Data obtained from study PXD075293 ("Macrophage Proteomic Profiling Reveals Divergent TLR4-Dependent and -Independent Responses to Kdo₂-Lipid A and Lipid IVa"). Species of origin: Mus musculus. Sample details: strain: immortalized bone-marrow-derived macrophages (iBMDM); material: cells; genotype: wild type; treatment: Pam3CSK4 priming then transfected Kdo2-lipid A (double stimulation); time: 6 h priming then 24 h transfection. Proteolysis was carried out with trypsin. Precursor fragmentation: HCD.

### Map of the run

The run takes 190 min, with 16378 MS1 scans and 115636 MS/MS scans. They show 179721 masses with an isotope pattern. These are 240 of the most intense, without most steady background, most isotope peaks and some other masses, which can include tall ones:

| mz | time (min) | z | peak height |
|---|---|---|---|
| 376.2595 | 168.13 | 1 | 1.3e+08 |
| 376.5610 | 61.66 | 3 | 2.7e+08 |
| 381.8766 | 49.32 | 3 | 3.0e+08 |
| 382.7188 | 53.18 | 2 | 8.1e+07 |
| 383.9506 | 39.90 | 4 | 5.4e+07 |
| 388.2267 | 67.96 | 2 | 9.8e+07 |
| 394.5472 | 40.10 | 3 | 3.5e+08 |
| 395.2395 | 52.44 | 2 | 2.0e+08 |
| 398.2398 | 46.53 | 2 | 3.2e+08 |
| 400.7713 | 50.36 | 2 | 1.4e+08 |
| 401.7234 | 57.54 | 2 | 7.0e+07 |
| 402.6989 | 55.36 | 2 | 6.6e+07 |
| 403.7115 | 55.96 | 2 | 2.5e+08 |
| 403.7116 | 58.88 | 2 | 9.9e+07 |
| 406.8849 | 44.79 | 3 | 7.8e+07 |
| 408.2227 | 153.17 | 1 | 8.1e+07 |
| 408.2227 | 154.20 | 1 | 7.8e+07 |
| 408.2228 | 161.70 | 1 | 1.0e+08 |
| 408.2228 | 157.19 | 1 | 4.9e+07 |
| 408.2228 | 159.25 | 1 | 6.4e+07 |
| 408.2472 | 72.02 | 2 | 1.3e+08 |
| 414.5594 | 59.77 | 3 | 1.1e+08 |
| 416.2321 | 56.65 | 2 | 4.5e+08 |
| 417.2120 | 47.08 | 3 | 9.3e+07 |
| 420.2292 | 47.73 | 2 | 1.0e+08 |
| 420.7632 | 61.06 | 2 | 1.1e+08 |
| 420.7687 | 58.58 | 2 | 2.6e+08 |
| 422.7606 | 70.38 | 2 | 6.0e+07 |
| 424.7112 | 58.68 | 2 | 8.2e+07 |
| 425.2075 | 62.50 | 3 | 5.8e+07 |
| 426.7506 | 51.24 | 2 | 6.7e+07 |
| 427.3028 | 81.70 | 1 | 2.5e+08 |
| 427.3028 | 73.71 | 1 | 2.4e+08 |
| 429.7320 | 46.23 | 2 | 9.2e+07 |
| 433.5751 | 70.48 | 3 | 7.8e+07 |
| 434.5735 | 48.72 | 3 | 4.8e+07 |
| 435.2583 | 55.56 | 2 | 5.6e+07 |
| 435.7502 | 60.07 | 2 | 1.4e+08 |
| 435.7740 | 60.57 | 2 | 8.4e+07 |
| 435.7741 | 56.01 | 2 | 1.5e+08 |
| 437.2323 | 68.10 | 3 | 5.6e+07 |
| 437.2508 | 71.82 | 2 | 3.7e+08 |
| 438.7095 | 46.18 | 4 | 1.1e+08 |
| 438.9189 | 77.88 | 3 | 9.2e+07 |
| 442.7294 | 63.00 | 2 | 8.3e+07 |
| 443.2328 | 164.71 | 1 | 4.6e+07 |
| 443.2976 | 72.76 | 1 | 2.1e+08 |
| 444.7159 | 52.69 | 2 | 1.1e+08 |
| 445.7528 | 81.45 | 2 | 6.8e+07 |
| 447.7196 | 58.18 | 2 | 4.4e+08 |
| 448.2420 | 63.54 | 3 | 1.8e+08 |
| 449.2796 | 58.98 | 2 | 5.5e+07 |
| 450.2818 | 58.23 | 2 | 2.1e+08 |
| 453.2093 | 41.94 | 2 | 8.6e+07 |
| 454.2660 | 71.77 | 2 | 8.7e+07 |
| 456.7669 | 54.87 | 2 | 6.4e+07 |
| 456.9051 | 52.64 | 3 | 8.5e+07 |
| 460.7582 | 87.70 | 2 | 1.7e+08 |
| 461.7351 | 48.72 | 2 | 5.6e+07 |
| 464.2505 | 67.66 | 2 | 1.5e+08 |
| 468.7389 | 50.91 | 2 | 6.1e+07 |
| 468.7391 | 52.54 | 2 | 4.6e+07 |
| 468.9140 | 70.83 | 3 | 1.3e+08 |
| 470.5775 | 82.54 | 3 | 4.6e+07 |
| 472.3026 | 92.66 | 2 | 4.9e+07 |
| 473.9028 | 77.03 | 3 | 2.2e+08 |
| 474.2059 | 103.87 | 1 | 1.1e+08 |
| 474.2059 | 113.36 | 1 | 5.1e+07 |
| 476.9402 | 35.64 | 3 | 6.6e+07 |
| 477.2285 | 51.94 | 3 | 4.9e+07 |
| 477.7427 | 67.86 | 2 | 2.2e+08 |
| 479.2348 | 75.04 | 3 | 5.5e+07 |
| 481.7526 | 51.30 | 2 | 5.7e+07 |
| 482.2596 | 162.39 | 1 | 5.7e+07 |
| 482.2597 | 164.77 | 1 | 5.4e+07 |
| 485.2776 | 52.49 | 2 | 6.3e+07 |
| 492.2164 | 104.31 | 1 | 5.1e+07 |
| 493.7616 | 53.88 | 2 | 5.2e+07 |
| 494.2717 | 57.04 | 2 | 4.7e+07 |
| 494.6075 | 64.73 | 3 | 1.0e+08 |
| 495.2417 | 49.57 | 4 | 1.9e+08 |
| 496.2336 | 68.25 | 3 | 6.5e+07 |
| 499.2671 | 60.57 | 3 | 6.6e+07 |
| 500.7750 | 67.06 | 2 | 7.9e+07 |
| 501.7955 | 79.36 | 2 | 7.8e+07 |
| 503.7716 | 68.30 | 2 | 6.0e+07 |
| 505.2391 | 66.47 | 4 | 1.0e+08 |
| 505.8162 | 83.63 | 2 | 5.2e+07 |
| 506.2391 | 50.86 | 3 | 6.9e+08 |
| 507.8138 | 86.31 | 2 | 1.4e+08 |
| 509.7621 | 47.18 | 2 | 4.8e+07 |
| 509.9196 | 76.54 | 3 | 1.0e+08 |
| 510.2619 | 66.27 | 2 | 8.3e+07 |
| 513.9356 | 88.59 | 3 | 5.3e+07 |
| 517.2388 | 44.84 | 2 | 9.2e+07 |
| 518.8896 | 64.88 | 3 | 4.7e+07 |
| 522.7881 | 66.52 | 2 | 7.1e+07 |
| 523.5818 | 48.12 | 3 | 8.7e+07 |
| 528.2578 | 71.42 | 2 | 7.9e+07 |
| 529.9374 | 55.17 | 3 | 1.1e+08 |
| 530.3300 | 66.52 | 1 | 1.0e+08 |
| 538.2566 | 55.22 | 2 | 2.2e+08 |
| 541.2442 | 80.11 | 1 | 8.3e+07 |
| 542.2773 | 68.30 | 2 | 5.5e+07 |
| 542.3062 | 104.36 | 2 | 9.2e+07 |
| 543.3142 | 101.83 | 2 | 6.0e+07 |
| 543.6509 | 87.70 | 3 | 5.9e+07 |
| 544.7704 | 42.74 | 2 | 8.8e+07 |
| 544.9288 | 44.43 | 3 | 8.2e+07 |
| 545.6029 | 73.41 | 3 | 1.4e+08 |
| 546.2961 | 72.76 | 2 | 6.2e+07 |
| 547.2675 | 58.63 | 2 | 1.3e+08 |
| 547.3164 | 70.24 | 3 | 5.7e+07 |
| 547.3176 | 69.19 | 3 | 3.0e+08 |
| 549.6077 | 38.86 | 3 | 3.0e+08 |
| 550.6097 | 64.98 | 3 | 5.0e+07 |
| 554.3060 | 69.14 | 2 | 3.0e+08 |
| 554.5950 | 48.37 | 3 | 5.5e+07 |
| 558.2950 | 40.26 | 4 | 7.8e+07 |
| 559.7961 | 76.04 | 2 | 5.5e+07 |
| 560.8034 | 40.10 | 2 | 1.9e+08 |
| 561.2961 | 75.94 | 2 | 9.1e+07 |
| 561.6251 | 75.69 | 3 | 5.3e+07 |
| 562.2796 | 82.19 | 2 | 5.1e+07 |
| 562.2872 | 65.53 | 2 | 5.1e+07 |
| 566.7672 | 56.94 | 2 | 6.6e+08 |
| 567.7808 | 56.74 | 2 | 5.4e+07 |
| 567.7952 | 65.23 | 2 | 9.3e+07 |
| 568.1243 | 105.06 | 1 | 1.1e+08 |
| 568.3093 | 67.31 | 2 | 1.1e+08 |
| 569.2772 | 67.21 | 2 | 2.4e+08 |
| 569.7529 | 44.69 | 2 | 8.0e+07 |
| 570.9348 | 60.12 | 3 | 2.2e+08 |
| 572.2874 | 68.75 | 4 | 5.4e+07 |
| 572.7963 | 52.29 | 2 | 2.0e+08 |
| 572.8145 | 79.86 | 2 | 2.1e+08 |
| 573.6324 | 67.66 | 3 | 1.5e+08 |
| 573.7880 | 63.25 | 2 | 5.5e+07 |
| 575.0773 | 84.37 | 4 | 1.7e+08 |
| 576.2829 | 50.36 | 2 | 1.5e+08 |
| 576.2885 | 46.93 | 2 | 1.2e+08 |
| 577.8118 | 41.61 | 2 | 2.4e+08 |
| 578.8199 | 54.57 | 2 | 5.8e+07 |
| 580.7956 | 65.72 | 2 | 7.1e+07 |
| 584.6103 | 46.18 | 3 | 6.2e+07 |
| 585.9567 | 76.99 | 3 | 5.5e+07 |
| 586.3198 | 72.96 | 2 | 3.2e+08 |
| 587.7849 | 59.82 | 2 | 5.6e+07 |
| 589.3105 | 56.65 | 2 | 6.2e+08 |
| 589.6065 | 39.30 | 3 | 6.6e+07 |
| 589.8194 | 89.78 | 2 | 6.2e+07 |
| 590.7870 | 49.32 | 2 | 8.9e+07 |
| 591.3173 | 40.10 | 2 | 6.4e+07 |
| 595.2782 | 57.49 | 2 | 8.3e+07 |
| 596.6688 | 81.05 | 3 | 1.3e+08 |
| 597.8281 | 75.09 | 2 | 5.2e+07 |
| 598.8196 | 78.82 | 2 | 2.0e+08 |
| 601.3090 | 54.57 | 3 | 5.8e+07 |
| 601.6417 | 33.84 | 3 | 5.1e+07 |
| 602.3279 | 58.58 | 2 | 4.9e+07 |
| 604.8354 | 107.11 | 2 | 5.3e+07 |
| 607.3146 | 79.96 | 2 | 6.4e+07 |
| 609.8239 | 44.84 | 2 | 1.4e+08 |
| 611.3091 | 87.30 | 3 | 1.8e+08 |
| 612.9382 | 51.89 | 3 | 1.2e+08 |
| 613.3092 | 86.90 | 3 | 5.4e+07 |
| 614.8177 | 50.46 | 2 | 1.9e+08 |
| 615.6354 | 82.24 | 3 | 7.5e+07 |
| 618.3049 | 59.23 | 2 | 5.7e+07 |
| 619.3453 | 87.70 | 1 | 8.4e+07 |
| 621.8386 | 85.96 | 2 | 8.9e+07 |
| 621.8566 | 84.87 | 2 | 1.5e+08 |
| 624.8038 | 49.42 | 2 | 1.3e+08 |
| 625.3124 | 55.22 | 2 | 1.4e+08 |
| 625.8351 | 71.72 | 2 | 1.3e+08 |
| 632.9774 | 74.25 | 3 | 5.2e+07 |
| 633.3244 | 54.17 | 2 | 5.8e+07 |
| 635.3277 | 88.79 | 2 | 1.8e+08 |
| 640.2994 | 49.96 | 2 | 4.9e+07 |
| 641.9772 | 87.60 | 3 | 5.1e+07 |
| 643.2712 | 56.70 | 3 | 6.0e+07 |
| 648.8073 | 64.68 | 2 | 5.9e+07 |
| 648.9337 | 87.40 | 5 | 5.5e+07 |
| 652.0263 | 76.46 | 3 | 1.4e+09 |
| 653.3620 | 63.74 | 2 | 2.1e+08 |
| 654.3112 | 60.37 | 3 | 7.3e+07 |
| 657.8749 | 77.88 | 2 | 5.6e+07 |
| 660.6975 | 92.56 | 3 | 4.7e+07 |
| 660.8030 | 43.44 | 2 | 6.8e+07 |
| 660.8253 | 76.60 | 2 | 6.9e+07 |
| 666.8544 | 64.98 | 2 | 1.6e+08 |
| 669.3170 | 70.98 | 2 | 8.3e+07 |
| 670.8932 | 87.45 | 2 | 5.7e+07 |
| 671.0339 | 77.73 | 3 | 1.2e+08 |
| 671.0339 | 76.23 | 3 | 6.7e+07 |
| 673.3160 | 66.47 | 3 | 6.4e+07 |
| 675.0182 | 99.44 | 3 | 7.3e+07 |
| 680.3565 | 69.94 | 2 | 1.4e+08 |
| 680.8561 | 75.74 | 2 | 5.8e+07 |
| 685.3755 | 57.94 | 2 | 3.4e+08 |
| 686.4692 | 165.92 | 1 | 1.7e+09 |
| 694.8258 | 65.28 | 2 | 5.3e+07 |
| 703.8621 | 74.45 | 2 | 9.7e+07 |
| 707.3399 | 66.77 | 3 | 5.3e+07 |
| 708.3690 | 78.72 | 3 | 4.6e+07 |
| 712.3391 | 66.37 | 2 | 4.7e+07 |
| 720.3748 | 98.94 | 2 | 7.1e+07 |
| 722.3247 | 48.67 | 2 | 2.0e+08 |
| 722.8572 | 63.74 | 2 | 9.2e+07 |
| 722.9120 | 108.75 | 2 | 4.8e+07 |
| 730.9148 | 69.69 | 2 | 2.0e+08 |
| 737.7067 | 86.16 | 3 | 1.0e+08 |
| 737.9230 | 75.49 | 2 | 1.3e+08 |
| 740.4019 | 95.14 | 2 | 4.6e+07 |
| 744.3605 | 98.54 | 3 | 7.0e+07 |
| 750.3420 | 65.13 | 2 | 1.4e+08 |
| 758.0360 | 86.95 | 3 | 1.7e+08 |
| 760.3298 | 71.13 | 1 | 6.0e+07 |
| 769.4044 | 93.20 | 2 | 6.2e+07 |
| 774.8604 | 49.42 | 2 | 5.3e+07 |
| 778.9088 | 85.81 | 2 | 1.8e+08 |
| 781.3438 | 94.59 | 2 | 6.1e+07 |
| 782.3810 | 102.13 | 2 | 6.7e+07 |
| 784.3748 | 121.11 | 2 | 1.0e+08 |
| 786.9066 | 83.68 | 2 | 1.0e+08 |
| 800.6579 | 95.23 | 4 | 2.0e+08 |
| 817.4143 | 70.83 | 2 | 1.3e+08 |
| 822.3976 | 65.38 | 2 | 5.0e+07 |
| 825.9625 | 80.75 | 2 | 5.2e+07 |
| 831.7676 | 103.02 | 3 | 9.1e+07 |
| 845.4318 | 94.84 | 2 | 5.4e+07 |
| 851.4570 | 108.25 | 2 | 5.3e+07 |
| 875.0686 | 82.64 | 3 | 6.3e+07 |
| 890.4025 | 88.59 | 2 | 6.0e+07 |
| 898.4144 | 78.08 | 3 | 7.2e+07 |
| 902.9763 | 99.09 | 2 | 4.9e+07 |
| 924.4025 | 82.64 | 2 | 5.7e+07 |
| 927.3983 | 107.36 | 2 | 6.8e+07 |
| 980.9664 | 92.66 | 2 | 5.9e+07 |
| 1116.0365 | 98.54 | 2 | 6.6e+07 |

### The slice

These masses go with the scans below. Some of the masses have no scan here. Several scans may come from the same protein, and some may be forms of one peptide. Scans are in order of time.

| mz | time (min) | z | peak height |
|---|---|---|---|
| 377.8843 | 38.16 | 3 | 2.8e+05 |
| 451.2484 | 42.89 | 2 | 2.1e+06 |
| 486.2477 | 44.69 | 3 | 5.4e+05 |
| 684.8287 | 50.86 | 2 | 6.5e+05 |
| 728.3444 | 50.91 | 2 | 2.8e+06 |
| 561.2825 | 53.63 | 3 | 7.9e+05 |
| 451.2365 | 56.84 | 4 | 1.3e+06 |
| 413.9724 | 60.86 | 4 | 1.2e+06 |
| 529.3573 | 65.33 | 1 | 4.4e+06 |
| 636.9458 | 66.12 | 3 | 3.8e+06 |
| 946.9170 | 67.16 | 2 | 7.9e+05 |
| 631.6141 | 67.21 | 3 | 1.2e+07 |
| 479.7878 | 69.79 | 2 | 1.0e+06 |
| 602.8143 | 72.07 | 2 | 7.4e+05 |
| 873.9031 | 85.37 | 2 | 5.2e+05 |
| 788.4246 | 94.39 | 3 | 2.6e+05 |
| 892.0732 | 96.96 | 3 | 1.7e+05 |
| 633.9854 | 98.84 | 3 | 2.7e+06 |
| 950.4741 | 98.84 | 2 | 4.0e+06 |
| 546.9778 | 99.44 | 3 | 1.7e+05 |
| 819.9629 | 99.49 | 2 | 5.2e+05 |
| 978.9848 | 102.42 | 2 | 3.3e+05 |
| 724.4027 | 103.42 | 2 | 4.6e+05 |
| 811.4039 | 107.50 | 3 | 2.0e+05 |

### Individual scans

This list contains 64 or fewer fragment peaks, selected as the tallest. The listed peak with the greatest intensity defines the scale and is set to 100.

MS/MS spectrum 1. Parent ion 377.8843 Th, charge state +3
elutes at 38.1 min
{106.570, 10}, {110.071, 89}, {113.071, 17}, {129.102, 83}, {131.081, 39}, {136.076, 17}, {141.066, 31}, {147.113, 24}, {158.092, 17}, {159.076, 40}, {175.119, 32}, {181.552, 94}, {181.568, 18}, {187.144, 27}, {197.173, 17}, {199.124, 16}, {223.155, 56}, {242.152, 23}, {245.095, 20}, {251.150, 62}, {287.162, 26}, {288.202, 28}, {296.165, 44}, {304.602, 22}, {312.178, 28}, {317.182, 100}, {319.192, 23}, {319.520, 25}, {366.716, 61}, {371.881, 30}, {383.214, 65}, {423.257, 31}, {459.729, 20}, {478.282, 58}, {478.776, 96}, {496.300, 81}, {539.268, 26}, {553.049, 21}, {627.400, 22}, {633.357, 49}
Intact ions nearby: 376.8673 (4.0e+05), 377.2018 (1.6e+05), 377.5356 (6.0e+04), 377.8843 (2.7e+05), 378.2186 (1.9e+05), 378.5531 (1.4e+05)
Rank 1: GTQLVHLAHR
Estimated confidence: high, 99%
Peak labels: {"110.071": "immonium H", "131.081": "a2", "141.066": "b2-H2O", "158.092": "y1-NH3", "159.076": "b2", "175.119": "y1", "223.155": "internal-HL-CO", "242.152": "internal-QL", "251.150": "internal-HL", "312.178": "y2", "317.182": "y5++", "366.716": "y6++", "371.881": "precursor-H2O+++", "383.214": "y3", "423.257": "y7++", "478.776": "y8-NH3++", "496.300": "y4", "633.357": "y5"}

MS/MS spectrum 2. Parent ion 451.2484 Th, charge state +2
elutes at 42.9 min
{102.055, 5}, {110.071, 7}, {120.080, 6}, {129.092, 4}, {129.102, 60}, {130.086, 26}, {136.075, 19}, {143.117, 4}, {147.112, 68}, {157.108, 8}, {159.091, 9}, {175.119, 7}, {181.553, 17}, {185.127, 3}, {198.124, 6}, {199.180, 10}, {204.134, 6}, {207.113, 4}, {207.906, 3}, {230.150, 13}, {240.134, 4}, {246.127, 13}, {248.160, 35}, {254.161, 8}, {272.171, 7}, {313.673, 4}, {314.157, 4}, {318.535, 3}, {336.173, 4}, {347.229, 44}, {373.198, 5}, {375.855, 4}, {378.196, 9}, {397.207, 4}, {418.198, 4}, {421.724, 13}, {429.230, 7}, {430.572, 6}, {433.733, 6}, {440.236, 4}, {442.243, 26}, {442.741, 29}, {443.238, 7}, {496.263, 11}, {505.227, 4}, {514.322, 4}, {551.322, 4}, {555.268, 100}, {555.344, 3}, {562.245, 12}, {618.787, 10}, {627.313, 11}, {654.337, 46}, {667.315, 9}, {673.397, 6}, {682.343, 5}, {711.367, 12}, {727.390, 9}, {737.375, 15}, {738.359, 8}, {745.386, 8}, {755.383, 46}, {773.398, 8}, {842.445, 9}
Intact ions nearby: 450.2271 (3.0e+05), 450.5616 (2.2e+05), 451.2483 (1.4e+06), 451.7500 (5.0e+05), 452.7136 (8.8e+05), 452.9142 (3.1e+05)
Rank 1: RPWDVTK
Estimated confidence: high, 99%
Peak labels: {"129.102": "y1-H2O", "130.086": "y1-NH3", "147.112": "y1", "159.091": "immonium W", "230.150": "y2-H2O", "248.160": "y2", "254.161": "b2", "347.229": "y3", "373.198": "y6++", "378.196": "b6++", "440.236": "b3", "442.243": "precursor-H2O++", "442.741": "precursor-H2O++ 13C", "555.268": "b4", "654.337": "b5", "727.390": "a6", "737.375": "b6-H2O", "738.359": "b6-NH3", "745.386": "y6", "755.383": "b6"}

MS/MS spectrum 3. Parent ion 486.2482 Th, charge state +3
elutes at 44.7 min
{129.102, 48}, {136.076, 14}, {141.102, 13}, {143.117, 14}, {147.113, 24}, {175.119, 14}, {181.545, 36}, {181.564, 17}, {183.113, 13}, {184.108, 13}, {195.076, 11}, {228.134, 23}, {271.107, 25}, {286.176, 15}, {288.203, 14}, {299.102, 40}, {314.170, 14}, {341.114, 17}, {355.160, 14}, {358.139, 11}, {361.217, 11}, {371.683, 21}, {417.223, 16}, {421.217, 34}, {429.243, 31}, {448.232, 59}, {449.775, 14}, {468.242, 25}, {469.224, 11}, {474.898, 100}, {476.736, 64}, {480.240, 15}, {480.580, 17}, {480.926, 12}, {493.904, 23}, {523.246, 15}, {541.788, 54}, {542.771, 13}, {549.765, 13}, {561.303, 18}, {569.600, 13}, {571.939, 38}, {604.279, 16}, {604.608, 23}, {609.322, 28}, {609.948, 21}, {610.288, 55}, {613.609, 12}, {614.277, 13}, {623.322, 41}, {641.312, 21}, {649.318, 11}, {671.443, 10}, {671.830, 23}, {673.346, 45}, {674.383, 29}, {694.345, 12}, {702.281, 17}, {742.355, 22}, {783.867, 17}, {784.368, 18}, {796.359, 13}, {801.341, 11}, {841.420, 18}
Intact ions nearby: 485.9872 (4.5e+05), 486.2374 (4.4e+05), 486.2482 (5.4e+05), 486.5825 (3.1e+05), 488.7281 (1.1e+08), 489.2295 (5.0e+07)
Rank 1: NPYIQVTSHQNR
Estimated confidence: high, 99%
Peak labels: {"136.076": "immonium Y", "175.119": "y1", "184.108": "a2", "195.076": "b2-NH3", "358.139": "b3-NH3", "371.683": "y6++", "417.223": "y3", "421.217": "y7++", "448.232": "y11+++", "476.736": "y8-NH3++", "480.240": "precursor-H2O+++", "541.788": "y9++", "623.322": "y10++", "641.312": "y5", "742.355": "y6", "841.420": "y7"}

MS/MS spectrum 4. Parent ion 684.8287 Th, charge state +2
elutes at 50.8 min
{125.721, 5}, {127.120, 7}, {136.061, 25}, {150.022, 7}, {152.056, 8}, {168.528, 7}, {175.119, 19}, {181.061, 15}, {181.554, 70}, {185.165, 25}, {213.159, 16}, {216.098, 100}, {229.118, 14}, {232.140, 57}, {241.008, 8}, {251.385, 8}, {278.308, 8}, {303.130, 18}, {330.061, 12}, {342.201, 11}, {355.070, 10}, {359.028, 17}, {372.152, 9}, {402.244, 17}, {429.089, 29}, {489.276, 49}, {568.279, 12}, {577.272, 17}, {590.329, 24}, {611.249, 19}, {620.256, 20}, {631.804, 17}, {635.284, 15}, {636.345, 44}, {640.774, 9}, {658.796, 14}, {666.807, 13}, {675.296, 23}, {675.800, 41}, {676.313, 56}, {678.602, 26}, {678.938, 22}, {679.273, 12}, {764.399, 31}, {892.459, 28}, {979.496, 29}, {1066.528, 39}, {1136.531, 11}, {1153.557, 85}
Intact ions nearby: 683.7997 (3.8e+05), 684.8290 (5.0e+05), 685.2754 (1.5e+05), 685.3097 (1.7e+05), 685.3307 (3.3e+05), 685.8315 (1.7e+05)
Rank 1: SQSSSQQFSGIGR
Estimated confidence: high, 99%
Peak labels: {"175.119": "y1", "216.098": "b2", "232.140": "y2", "303.130": "b3", "372.152": "b4-H2O", "402.244": "y4", "489.276": "y5", "568.279": "y11-H2O++", "636.345": "y6", "676.313": "precursor-NH3++", "764.399": "y7", "892.459": "y8", "979.496": "y9", "1066.528": "y10", "1136.531": "y11-NH3", "1153.557": "y11"}

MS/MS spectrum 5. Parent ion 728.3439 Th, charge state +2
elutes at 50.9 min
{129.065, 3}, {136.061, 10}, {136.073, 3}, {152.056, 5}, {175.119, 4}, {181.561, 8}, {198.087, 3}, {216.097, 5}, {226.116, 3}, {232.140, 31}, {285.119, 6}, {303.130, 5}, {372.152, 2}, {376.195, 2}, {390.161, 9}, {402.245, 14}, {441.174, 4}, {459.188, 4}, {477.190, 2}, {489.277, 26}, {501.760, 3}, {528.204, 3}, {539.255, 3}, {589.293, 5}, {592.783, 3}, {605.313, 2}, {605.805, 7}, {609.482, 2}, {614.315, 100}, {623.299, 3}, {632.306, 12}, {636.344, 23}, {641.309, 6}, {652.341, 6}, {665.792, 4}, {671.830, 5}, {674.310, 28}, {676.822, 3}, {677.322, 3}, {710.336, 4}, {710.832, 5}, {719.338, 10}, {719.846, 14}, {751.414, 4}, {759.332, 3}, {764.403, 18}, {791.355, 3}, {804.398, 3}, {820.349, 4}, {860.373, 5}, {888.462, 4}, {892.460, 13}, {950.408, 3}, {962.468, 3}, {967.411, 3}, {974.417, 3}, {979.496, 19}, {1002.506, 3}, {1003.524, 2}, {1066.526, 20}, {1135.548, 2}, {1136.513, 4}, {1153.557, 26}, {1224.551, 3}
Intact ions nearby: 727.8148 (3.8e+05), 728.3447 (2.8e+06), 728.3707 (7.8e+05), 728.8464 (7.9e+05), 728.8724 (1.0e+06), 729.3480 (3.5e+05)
Relative to scan 4, the neutral mass is about 87.03 Da heavier. Shared peaks include that scan's y4, y5, y6, y7, y8, y9, y10 and y11. Shifted by that mass: that scan's b2 to 303.130 (b3 here), b3 to 390.161 (b4 here).
Rank 1: SSQSSSQQFSGIGR
Estimated confidence: high, 99%
Peak labels: {"175.119": "y1", "198.087": "internal-SQ-H2O", "216.097": "internal-SQ", "232.140": "y2", "285.119": "b3-H2O", "303.130": "b3", "372.152": "b4-H2O", "390.161": "b4", "402.245": "y4", "477.190": "b5", "489.277": "y5", "632.306": "y12-H2O++", "636.344": "y6", "641.309": "y12++", "719.338": "precursor-H2O++", "719.846": "precursor-H2O++ 13C", "764.403": "y7", "820.349": "b8", "892.460": "y8", "962.468": "y9-NH3", "967.411": "b9", "979.496": "y9", "1066.526": "y10", "1135.548": "y11-H2O", "1153.557": "y11", "1224.551": "b12"}

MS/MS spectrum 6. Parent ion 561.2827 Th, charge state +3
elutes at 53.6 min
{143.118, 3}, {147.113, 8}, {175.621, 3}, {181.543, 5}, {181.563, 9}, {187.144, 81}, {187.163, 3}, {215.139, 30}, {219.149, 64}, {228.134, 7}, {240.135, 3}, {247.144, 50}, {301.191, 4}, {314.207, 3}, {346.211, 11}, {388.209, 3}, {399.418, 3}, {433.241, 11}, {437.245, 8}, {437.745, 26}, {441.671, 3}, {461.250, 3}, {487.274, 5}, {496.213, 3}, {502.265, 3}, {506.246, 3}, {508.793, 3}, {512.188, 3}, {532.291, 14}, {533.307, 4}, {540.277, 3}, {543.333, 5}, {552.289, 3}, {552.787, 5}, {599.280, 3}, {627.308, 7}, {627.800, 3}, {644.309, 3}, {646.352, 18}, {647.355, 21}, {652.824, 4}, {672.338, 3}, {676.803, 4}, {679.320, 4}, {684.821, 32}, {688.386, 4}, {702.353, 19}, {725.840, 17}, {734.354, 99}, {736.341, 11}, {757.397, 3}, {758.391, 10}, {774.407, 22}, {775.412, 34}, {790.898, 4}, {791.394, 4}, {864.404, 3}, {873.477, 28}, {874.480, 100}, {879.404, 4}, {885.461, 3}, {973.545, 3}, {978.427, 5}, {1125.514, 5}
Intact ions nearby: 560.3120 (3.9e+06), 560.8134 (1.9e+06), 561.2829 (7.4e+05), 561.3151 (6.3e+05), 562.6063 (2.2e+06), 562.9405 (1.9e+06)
Rank 1: TLVDKFNQGM(ox)ANTAR
Estimated confidence: high, 99%
Peak labels: {"187.144": "a2", "215.139": "b2", "314.207": "b3", "461.250": "y4", "502.265": "b9++", "532.291": "y5", "627.308": "y11++", "652.824": "y12-CH4SO++", "679.320": "y6", "684.821": "y12++", "702.353": "y13-CH4SO++", "725.840": "y13-NH3++", "734.354": "y13++", "736.341": "y7", "790.898": "y14++", "791.394": "y14++ 13C", "864.404": "y8", "1125.514": "y10"}
Further peaks fit a co-eluting peptide: FVVQNVSAQK [z=2] - y1 147.113, b2 247.144, b3 346.211, y4 433.241, y6 646.352, y7 774.407, y8 873.477

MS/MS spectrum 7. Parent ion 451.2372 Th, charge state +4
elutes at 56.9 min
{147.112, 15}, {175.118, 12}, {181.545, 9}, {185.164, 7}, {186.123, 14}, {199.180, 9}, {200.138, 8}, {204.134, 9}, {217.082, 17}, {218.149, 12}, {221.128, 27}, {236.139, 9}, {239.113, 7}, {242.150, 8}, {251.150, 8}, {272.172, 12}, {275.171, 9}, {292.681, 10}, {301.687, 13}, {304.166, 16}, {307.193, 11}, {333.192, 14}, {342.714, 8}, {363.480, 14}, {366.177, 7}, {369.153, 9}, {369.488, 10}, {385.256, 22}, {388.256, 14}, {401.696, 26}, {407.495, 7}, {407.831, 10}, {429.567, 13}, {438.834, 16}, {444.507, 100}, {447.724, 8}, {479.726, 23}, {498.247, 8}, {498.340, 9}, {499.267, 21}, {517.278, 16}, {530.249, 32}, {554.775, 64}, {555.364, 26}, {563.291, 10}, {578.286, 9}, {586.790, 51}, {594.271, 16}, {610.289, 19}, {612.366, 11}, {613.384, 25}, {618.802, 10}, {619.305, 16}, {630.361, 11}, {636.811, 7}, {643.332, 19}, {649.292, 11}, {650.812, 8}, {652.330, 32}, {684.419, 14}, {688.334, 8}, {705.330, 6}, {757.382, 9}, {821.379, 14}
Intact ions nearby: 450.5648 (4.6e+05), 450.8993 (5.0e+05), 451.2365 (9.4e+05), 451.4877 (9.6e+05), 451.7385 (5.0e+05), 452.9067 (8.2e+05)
Rank 1: GKFPSLLTHNENM(ox)VAK
Estimated confidence: high, 99%
Peak labels: {"147.112": "y1", "186.123": "b2", "200.138": "y2-H2O", "218.149": "y2", "333.192": "b3", "447.724": "y8-CH4SO++", "479.726": "y8++", "498.247": "y9-CH4SO++", "499.267": "b5-H2O", "517.278": "b5", "530.249": "y9++", "586.790": "y10++", "630.361": "b6", "643.332": "y11++", "757.382": "y7-CH4SO", "821.379": "y7"}

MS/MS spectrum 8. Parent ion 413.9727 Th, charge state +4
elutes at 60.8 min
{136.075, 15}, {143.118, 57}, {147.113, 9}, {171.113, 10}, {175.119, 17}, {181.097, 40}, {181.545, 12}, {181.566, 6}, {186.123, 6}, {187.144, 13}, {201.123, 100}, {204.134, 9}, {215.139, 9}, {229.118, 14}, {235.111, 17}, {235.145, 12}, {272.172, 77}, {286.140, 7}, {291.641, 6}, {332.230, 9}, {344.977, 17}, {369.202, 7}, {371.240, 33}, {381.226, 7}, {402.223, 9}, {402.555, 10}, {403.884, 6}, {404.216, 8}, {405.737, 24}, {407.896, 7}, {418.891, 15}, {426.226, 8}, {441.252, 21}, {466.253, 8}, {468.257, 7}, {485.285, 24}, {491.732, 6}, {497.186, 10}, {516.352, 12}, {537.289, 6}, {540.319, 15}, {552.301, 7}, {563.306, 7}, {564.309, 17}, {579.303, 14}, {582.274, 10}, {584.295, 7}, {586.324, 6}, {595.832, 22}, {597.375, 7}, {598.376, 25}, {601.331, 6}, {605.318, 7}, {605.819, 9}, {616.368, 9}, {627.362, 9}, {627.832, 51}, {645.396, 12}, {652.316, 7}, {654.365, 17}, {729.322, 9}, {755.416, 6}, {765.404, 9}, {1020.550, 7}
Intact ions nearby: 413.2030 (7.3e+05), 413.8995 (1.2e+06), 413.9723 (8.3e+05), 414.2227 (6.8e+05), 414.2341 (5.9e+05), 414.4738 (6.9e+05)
Rank 1: AVDIPHM(ox)DIEALK(cam)K
Estimated confidence: low, 55%
Not ruled out: AVDIPHM(ox)DIEALKK(cam) - very low, 20%; other - very low, 25%
Peak labels, taking the likeliest candidate: {"143.118": "a2", "147.113": "y1", "171.113": "b2", "286.140": "b3", "332.230": "y2", "418.891": "y10+++", "497.186": "internal-PHM(ox)D", "516.352": "y4", "579.303": "y9++", "595.832": "y10-CH4SO++", "627.832": "y10++", "645.396": "y5", "652.316": "b12-H2O++", "1020.550": "y8"}

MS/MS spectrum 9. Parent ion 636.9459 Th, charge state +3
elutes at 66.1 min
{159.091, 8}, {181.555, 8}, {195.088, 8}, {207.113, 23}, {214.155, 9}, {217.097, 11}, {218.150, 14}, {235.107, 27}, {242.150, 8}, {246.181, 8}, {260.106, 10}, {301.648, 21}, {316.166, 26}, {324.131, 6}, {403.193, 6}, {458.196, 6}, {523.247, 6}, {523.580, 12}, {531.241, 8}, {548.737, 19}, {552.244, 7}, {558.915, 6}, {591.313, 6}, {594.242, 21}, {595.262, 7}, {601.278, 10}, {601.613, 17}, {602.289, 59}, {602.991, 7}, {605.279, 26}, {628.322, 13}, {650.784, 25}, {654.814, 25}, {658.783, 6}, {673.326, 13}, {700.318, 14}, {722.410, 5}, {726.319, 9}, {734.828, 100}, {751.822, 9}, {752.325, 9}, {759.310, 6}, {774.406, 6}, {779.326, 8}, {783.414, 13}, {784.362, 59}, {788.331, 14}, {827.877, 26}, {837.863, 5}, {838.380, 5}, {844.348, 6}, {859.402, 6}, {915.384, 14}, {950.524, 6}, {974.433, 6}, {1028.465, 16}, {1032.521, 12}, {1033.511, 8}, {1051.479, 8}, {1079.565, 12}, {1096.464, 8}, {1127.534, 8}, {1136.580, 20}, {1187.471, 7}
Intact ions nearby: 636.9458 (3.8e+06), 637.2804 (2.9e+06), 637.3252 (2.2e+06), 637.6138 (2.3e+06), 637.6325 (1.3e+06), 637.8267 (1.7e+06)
Rank 1: unassigned

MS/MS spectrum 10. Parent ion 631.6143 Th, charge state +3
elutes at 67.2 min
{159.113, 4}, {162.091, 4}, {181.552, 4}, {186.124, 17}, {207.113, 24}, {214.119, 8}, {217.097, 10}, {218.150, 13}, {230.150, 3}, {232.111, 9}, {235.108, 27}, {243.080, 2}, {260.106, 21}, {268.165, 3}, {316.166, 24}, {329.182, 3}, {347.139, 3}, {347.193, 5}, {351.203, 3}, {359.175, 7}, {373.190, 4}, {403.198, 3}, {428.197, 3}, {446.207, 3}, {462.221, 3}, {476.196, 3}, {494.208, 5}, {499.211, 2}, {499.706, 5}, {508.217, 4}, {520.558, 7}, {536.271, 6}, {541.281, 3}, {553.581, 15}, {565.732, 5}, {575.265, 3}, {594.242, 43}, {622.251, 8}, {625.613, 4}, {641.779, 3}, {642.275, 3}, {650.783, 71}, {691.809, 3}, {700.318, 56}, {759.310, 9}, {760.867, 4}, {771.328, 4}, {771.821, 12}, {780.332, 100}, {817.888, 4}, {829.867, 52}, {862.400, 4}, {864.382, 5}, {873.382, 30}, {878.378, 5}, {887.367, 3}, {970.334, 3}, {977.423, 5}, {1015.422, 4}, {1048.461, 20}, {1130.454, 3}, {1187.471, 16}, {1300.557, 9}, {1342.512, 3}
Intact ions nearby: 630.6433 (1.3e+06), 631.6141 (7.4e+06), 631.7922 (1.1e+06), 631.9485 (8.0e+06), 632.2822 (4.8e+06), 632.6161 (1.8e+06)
Rank 1: FSVC(cam)VLGDQQHC(cam)DEAK
Estimated confidence: high, 99%
Peak labels: {"207.113": "a2", "217.097": "b2-H2O", "218.150": "y2", "232.111": "internal-VC(cam)-CO", "235.108": "b2", "260.106": "internal-VC(cam)", "316.166": "b3-H2O", "329.182": "y3-H2O", "347.139": "internal-SVC(cam)", "347.193": "y3", "359.175": "internal-VC(cam)V", "373.190": "internal-C(cam)VL", "446.207": "internal-SVC(cam)V", "462.221": "y4", "476.196": "b4-H2O", "494.208": "b4", "499.211": "y8-H2O++", "499.706": "y8-NH3++", "508.217": "y8++", "520.558": "y13+++", "553.581": "y14+++", "565.732": "y9++", "575.265": "b5-H2O", "594.242": "y10++", "622.251": "y5", "625.613": "precursor-H2O+++", "641.779": "y11-H2O++", "642.275": "y11-NH3++", "650.783": "y11++", "691.809": "y12-NH3++", "700.318": "y12++", "759.310": "y6", "771.328": "y13-H2O++", "771.821": "y13-NH3++", "780.332": "y13++", "829.867": "y14++", "864.382": "y15-H2O++", "873.382": "y15++", "887.367": "y7", "1015.422": "y8", "1130.454": "y9", "1187.471": "y10", "1300.557": "y11"}
Further peaks fit a co-eluting peptide: NVADYYPEYK [z=2] - b2 214.119, y4 536.271, y6 862.400, y7 977.423, y8 1048.461

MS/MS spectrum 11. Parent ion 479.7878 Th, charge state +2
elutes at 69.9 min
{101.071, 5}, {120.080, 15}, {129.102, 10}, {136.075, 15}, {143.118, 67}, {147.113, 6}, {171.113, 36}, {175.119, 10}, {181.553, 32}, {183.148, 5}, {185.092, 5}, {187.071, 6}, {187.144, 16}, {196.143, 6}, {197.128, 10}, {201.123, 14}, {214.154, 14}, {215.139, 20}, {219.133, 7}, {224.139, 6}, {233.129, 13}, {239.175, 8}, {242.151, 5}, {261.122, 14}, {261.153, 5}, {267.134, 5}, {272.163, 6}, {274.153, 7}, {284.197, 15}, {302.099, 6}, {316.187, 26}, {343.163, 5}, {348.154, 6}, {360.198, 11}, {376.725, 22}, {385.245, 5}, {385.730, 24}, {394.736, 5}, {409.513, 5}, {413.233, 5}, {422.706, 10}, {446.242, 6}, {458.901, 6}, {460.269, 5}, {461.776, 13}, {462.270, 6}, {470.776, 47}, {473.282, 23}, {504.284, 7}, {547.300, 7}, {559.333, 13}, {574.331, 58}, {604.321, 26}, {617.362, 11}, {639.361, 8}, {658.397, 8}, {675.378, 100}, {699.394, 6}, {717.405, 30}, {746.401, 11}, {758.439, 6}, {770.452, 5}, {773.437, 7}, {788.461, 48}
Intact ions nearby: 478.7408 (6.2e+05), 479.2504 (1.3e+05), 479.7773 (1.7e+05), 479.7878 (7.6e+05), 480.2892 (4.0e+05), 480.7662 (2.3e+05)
Rank 1: GILTTLNAR
Estimated confidence: high, 99%
Peak labels: {"143.118": "a2", "171.113": "b2", "175.119": "y1", "187.144": "internal-LT-CO", "197.128": "internal-LT-H2O", "215.139": "internal-LT", "284.197": "b3", "316.187": "internal-LTT", "360.198": "y3", "385.245": "b4", "385.730": "y7-H2O++", "394.736": "y7++", "473.282": "y4", "574.331": "y5", "675.378": "y6", "770.452": "y7-H2O", "788.461": "y7"}

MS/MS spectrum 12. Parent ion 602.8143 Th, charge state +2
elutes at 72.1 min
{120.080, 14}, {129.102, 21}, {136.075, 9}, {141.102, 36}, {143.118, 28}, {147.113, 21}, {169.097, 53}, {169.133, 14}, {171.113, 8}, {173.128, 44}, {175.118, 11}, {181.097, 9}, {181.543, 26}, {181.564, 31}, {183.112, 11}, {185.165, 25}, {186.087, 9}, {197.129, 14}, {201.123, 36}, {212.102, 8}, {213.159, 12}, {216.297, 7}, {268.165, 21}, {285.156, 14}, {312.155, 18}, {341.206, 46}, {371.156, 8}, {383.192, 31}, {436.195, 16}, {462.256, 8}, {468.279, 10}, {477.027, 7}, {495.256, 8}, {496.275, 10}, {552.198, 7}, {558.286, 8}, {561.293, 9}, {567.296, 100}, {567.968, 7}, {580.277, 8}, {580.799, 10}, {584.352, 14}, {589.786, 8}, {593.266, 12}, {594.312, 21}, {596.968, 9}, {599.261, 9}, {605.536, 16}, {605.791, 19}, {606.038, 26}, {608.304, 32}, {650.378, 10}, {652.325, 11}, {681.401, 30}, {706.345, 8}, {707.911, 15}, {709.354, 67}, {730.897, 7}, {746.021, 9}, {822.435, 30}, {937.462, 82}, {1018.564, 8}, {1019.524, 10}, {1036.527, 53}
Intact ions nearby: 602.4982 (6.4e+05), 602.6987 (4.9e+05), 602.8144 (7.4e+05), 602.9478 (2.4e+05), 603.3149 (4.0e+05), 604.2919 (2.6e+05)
Rank 1: APVDITGQFEK
Estimated confidence: high, 99%
Peak labels: {"120.080": "immonium F", "129.102": "y1-H2O", "141.102": "a2", "147.113": "y1", "169.097": "b2", "169.133": "internal-PV-CO", "186.087": "internal-GQ", "197.129": "internal-PV", "268.165": "b3", "312.155": "internal-PVD", "383.192": "b4", "468.279": "a5", "496.275": "b5", "558.286": "y10-H2O++", "567.296": "y10++", "608.304": "y5", "709.354": "y6", "822.435": "y7", "937.462": "y8", "1036.527": "y9"}

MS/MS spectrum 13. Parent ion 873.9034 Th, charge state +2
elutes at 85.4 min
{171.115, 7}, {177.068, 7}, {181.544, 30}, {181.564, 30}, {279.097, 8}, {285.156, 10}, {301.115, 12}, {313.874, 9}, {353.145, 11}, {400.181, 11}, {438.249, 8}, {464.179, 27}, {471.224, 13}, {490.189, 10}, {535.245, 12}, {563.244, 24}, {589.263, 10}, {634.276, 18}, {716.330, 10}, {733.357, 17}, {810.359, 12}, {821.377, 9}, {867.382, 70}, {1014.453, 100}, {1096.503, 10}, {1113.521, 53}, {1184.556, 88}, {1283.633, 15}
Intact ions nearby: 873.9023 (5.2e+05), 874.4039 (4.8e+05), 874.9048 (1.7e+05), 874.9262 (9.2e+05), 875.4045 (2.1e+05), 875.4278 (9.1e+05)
Rank 1: YDGQVAVFGSDFQE(cam)K
Estimated confidence: low, 40%
Not ruled out: YDGQVAVFGSD(cam)FQEK - very low, 30%; other - very low, 30%
Peak labels, taking the likeliest candidate: {"279.097": "b2", "285.156": "internal-GQV", "301.115": "internal-DGQ", "400.181": "internal-DGQV", "464.179": "b4", "563.244": "b5", "634.276": "b6", "716.330": "b7-NH3", "733.357": "b7", "810.359": "y6", "867.382": "y7", "1014.453": "y8", "1096.503": "y9-NH3", "1113.521": "y9", "1184.556": "y10", "1283.633": "y11"}

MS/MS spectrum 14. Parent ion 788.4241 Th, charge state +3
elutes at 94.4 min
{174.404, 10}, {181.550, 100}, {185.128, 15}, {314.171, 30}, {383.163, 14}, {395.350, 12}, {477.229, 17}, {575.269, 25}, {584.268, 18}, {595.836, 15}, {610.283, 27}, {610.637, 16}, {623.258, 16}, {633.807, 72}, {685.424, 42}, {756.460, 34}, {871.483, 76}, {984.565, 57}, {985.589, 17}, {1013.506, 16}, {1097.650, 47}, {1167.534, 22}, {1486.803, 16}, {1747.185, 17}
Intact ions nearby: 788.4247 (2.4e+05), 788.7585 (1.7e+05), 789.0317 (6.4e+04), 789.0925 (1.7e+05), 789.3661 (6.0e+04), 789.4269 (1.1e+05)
Rank 1: LAEPQNQGNSQVLLDAPIQLSK
Estimated confidence: fairly high, 90%
Peak labels: {"185.128": "b2", "314.171": "b3", "685.424": "y6", "756.460": "y7", "871.483": "y8", "984.565": "y9", "1097.650": "y10", "1167.534": "b11"}

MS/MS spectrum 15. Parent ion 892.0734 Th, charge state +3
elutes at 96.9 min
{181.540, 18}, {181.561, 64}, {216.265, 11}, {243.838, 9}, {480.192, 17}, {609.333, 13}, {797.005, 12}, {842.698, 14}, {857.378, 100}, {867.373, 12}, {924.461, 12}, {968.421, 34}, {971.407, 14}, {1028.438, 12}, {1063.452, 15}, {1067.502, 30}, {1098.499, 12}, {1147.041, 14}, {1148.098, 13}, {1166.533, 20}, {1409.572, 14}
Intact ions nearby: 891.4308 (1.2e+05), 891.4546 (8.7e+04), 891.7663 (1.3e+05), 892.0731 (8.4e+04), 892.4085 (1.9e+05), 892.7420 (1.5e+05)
Rank 1: NFAM(ox)IGLGC(cam)GEGGEVVVTDM(ox)DTIEK
Estimated confidence: low, 60%
Not ruled out: other - low, 40%
Peak labels: {"480.192": "b4", "867.373": "y7", "968.421": "y8", "1067.502": "y9", "1409.572": "b14"}

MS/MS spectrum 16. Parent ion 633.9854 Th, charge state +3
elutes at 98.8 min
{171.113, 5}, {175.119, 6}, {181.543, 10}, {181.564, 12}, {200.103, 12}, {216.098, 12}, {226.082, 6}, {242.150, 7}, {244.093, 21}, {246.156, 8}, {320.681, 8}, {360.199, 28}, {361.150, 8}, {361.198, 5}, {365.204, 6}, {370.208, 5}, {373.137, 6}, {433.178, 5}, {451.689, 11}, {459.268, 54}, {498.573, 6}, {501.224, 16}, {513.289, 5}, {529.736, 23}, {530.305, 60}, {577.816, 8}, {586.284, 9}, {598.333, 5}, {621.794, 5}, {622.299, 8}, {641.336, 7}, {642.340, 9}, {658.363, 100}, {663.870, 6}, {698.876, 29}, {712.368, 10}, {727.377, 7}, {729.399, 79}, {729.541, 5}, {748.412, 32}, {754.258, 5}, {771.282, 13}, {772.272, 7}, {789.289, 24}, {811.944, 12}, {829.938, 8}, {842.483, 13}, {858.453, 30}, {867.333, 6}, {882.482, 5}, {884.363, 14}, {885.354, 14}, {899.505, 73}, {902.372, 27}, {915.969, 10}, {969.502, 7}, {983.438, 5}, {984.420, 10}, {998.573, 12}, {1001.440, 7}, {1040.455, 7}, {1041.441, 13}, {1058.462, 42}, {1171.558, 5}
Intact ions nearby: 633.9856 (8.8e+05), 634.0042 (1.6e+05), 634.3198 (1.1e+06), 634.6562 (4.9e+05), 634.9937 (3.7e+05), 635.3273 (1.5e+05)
Rank 1: NEEDATELVGLAQAVNAR
Estimated confidence: high, 99%
Peak labels: {"171.113": "internal-GL", "175.119": "y1", "200.103": "internal-AQ", "216.098": "a2", "226.082": "b2-H2O", "242.150": "internal-GLA", "244.093": "b2", "246.156": "y2", "360.199": "y3", "365.204": "y7++", "370.208": "internal-GLAQ", "373.137": "b3", "459.268": "y4", "530.305": "y5", "641.336": "y6-NH3", "658.363": "y6", "712.368": "y7-NH3", "729.399": "y7", "771.282": "b7-H2O", "789.289": "b7", "842.483": "y8", "882.482": "y9-NH3", "884.363": "b8-H2O", "885.354": "b8-NH3", "899.505": "y9", "902.372": "b8", "983.438": "b9-H2O", "984.420": "b9-NH3", "998.573": "y10", "1001.440": "b9", "1040.455": "b10-H2O", "1041.441": "b10-NH3", "1058.462": "b10"}

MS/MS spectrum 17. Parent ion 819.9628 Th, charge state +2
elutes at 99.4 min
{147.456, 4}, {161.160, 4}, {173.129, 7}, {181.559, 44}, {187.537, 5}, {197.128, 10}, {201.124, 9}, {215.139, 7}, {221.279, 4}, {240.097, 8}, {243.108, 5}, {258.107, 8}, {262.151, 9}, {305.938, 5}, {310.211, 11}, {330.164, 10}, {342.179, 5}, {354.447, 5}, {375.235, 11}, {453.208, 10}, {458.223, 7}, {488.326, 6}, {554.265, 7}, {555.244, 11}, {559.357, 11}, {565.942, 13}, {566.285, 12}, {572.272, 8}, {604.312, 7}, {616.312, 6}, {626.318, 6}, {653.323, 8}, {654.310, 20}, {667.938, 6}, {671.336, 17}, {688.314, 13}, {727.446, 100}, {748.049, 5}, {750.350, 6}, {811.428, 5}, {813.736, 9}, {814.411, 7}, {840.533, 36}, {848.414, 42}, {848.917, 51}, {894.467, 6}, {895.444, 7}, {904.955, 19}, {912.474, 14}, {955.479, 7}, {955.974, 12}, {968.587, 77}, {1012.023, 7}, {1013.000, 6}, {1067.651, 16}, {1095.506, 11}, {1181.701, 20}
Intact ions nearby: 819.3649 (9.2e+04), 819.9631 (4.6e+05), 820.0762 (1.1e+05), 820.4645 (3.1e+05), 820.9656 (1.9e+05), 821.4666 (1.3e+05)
Rank 1: SLEQNVQLPAALLSR
Estimated confidence: high, 99%
Peak labels: {"173.129": "a2", "201.124": "b2", "240.097": "internal-EQ-H2O", "243.108": "internal-QN", "258.107": "internal-EQ", "262.151": "y2", "330.164": "b3", "342.179": "internal-QNV", "375.235": "y3", "458.223": "b4", "488.326": "y4", "554.265": "b5-H2O", "555.244": "b5-NH3", "559.357": "y5", "572.272": "b5", "653.323": "b6-H2O", "654.310": "b6-NH3", "671.336": "b6", "727.446": "y7", "840.533": "y8", "894.467": "b8-H2O", "895.444": "b8-NH3", "912.474": "b8", "968.587": "y9", "1067.651": "y10", "1181.701": "y11"}

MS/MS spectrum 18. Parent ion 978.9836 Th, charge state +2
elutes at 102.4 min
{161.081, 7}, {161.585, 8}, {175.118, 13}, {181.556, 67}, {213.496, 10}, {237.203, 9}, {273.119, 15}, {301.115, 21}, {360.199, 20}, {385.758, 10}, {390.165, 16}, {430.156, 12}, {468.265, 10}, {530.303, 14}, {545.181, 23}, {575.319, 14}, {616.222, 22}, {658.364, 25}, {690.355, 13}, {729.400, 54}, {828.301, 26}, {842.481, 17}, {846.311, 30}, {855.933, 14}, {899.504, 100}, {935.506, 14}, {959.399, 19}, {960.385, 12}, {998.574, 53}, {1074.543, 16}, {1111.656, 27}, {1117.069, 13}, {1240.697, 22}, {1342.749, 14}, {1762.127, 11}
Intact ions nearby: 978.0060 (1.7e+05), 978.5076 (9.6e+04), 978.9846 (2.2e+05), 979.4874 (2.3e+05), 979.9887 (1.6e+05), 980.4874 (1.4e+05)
Relative to scan 16, this peptide measures about 57.02 Da heavier. Shared peaks include that scan's y1, y3, y5, y6, y7, y8, y9 and y10. Moved by the same mass: that scan's b2 to 301.115, b3 to 430.156, b7 to 846.311, b8 to 959.399.
Rank 1: (cam)-NEEDATELVGLAQAVNAR
Estimated confidence: medium, 75%
Not ruled out: other - very low, 25%
Peak labels: {"175.118": "y1", "273.119": "a2", "301.115": "b2", "360.199": "y3", "430.156": "b3", "530.303": "y5", "545.181": "b4", "616.222": "b5", "658.364": "y6", "729.400": "y7", "828.301": "b7-H2O", "842.481": "y8", "846.311": "b7", "899.504": "y9", "959.399": "b8", "998.574": "y10", "1111.656": "y11", "1240.697": "y12"}

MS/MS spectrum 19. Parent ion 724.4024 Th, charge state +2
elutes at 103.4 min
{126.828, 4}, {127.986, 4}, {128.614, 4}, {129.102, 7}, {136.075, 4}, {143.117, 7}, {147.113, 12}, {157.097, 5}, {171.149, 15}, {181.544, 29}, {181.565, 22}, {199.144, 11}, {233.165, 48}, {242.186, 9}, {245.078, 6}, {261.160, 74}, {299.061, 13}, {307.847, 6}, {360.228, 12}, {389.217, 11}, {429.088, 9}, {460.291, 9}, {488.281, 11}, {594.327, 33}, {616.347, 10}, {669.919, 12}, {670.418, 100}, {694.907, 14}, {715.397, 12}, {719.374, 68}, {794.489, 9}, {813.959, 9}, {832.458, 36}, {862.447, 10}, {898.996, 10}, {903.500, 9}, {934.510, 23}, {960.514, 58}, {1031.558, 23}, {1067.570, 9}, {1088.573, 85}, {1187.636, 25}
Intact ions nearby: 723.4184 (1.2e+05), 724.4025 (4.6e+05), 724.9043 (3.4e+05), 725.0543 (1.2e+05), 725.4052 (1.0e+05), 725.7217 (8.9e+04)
Rank 1: FLVGAGAIGC(cam)ELLK
Estimated confidence: high, 99%
Peak labels: {"129.102": "y1-H2O", "147.113": "y1", "157.097": "internal-VG", "233.165": "a2", "242.186": "y2-H2O", "261.160": "b2", "360.228": "b3", "460.291": "a5", "488.281": "b5", "594.327": "y12++", "616.347": "b7", "715.397": "precursor-H2O++", "719.374": "y6", "832.458": "y7", "903.500": "y8", "960.514": "y9", "1031.558": "y10", "1088.573": "y11", "1187.636": "y12"}

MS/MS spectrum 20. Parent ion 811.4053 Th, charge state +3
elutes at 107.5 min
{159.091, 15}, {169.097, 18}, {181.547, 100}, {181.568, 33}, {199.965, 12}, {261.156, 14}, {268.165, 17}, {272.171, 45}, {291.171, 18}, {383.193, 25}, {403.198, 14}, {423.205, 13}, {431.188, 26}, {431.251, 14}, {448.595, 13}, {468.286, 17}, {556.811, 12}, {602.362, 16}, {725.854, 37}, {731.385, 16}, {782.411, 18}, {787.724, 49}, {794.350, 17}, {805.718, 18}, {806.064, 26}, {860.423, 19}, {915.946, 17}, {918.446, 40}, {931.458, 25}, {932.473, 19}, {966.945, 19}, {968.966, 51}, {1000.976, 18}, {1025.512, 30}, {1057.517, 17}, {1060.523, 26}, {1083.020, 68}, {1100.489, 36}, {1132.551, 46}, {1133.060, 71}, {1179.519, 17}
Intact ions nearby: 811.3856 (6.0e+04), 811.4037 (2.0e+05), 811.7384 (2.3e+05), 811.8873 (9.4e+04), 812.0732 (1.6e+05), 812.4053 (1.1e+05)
Relative to scan 12, this peptide measures about 1227.58 Da heavier. Shared peaks include scan 12's b2, b3 and b4.
Rank 1: APVDITGQFEKWEAEEVELNK
Estimated confidence: high, 99%
Peak labels: {"159.091": "immonium W", "169.097": "b2", "261.156": "y2", "268.165": "b3", "383.193": "b4", "602.362": "y5", "731.385": "y6", "782.411": "b8", "787.724": "y20+++", "805.718": "precursor-NH3+++", "860.423": "y7", "915.946": "b16++", "918.446": "y15++", "931.458": "y8", "968.966": "y16++", "1025.512": "y17++", "1060.523": "y9", "1083.020": "y18++", "1132.551": "y19++", "1133.060": "y19++ 13C"}

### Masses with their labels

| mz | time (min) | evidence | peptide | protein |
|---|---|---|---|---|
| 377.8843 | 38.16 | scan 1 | GTQLVHLAHR | Mcm7 |
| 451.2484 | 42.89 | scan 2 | RPWDVTK | Uba1 |
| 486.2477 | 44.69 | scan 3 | NPYIQVTSHQNR | Uba1 |
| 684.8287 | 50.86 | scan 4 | SQSSSQQFSGIGR | Ddx17 |
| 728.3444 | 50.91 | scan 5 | SSQSSSQQFSGIGR | Ddx17 |
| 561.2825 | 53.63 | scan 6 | TLVDKFNQGM(ox)ANTAR | Creld2 |
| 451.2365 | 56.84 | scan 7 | GKFPSLLTHNENM(ox)VAK | Rpl10a |
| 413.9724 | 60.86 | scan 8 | AVDIPHM(ox)DIEALK(cam)K (uncertain) | Rpl10a, if the peptide is right |
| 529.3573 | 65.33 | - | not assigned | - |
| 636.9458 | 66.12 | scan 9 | not assigned | - |
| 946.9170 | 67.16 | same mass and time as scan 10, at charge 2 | FSVC(cam)VLGDQQHC(cam)DEAK | a variant or close relative of Rpl10a |
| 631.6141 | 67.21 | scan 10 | FSVC(cam)VLGDQQHC(cam)DEAK | a variant or close relative of Rpl10a |
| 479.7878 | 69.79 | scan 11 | GILTTLNAR | Mcm7 |
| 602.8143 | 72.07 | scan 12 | APVDITGQFEK | Cars1 |
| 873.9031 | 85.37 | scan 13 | YDGQVAVFGSDFQE(cam)K (only a guess) | Uba1, if the peptide is right |
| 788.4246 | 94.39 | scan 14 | LAEPQNQGNSQVLLDAPIQLSK | Abcf3 |
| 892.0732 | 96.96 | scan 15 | NFAM(ox)IGLGC(cam)GEGGEVVVTDM(ox)DTIEK (uncertain) | Uba1, if the peptide is right |
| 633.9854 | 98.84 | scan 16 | NEEDATELVGLAQAVNAR | Uba1 |
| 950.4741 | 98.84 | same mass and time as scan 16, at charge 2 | NEEDATELVGLAQAVNAR | Uba1 |
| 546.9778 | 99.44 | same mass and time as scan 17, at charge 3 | SLEQNVQLPAALLSR | Mcm7 |
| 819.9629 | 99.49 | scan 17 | SLEQNVQLPAALLSR | Mcm7 |
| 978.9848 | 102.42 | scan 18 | (cam)-NEEDATELVGLAQAVNAR (uncertain) | Uba1, if the peptide is right |
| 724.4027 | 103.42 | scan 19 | FLVGAGAIGC(cam)ELLK | Uba1 (or a close relative) |
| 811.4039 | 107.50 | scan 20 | APVDITGQFEKWEAEEVELNK | Cars1 |

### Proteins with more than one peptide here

- Scans 1, 11 and 17: 3 peptides of DNA replication licensing factor MCM7 (Mcm7, Q61881). These scans cover residues 34-43, 473-481 and 500-514 of its 719 residues.
- Scans 2, 3, 16 and 19: 4 peptides of Ubiquitin-like modifier-activating enzyme 1 (Uba1, Q02053). These scans cover residues 351-368, 472-485, 520-526 and 540-551 of its 1058 residues. 1 of the peptides could also come from a close relative. Scans 13, 15 and 18 may belong here too.
- Scans 4 and 5: 2 peptides of Probable ATP-dependent RNA helicase DDX17 (Ddx17, Q501J6). These scans cover residues 592-605 of its 650 residues.
- Scans 7 and 10: 2 peptides of Large ribosomal subunit protein uL1 (Rpl10a, P53026) or of its close relatives. Scan 8 may belong here too.
- Scans 12 and 20: 2 peptides of Cysteine--tRNA ligase, cytoplasmic (Cars1, Q9ER72). These scans cover residues 555-575 of its 831 residues.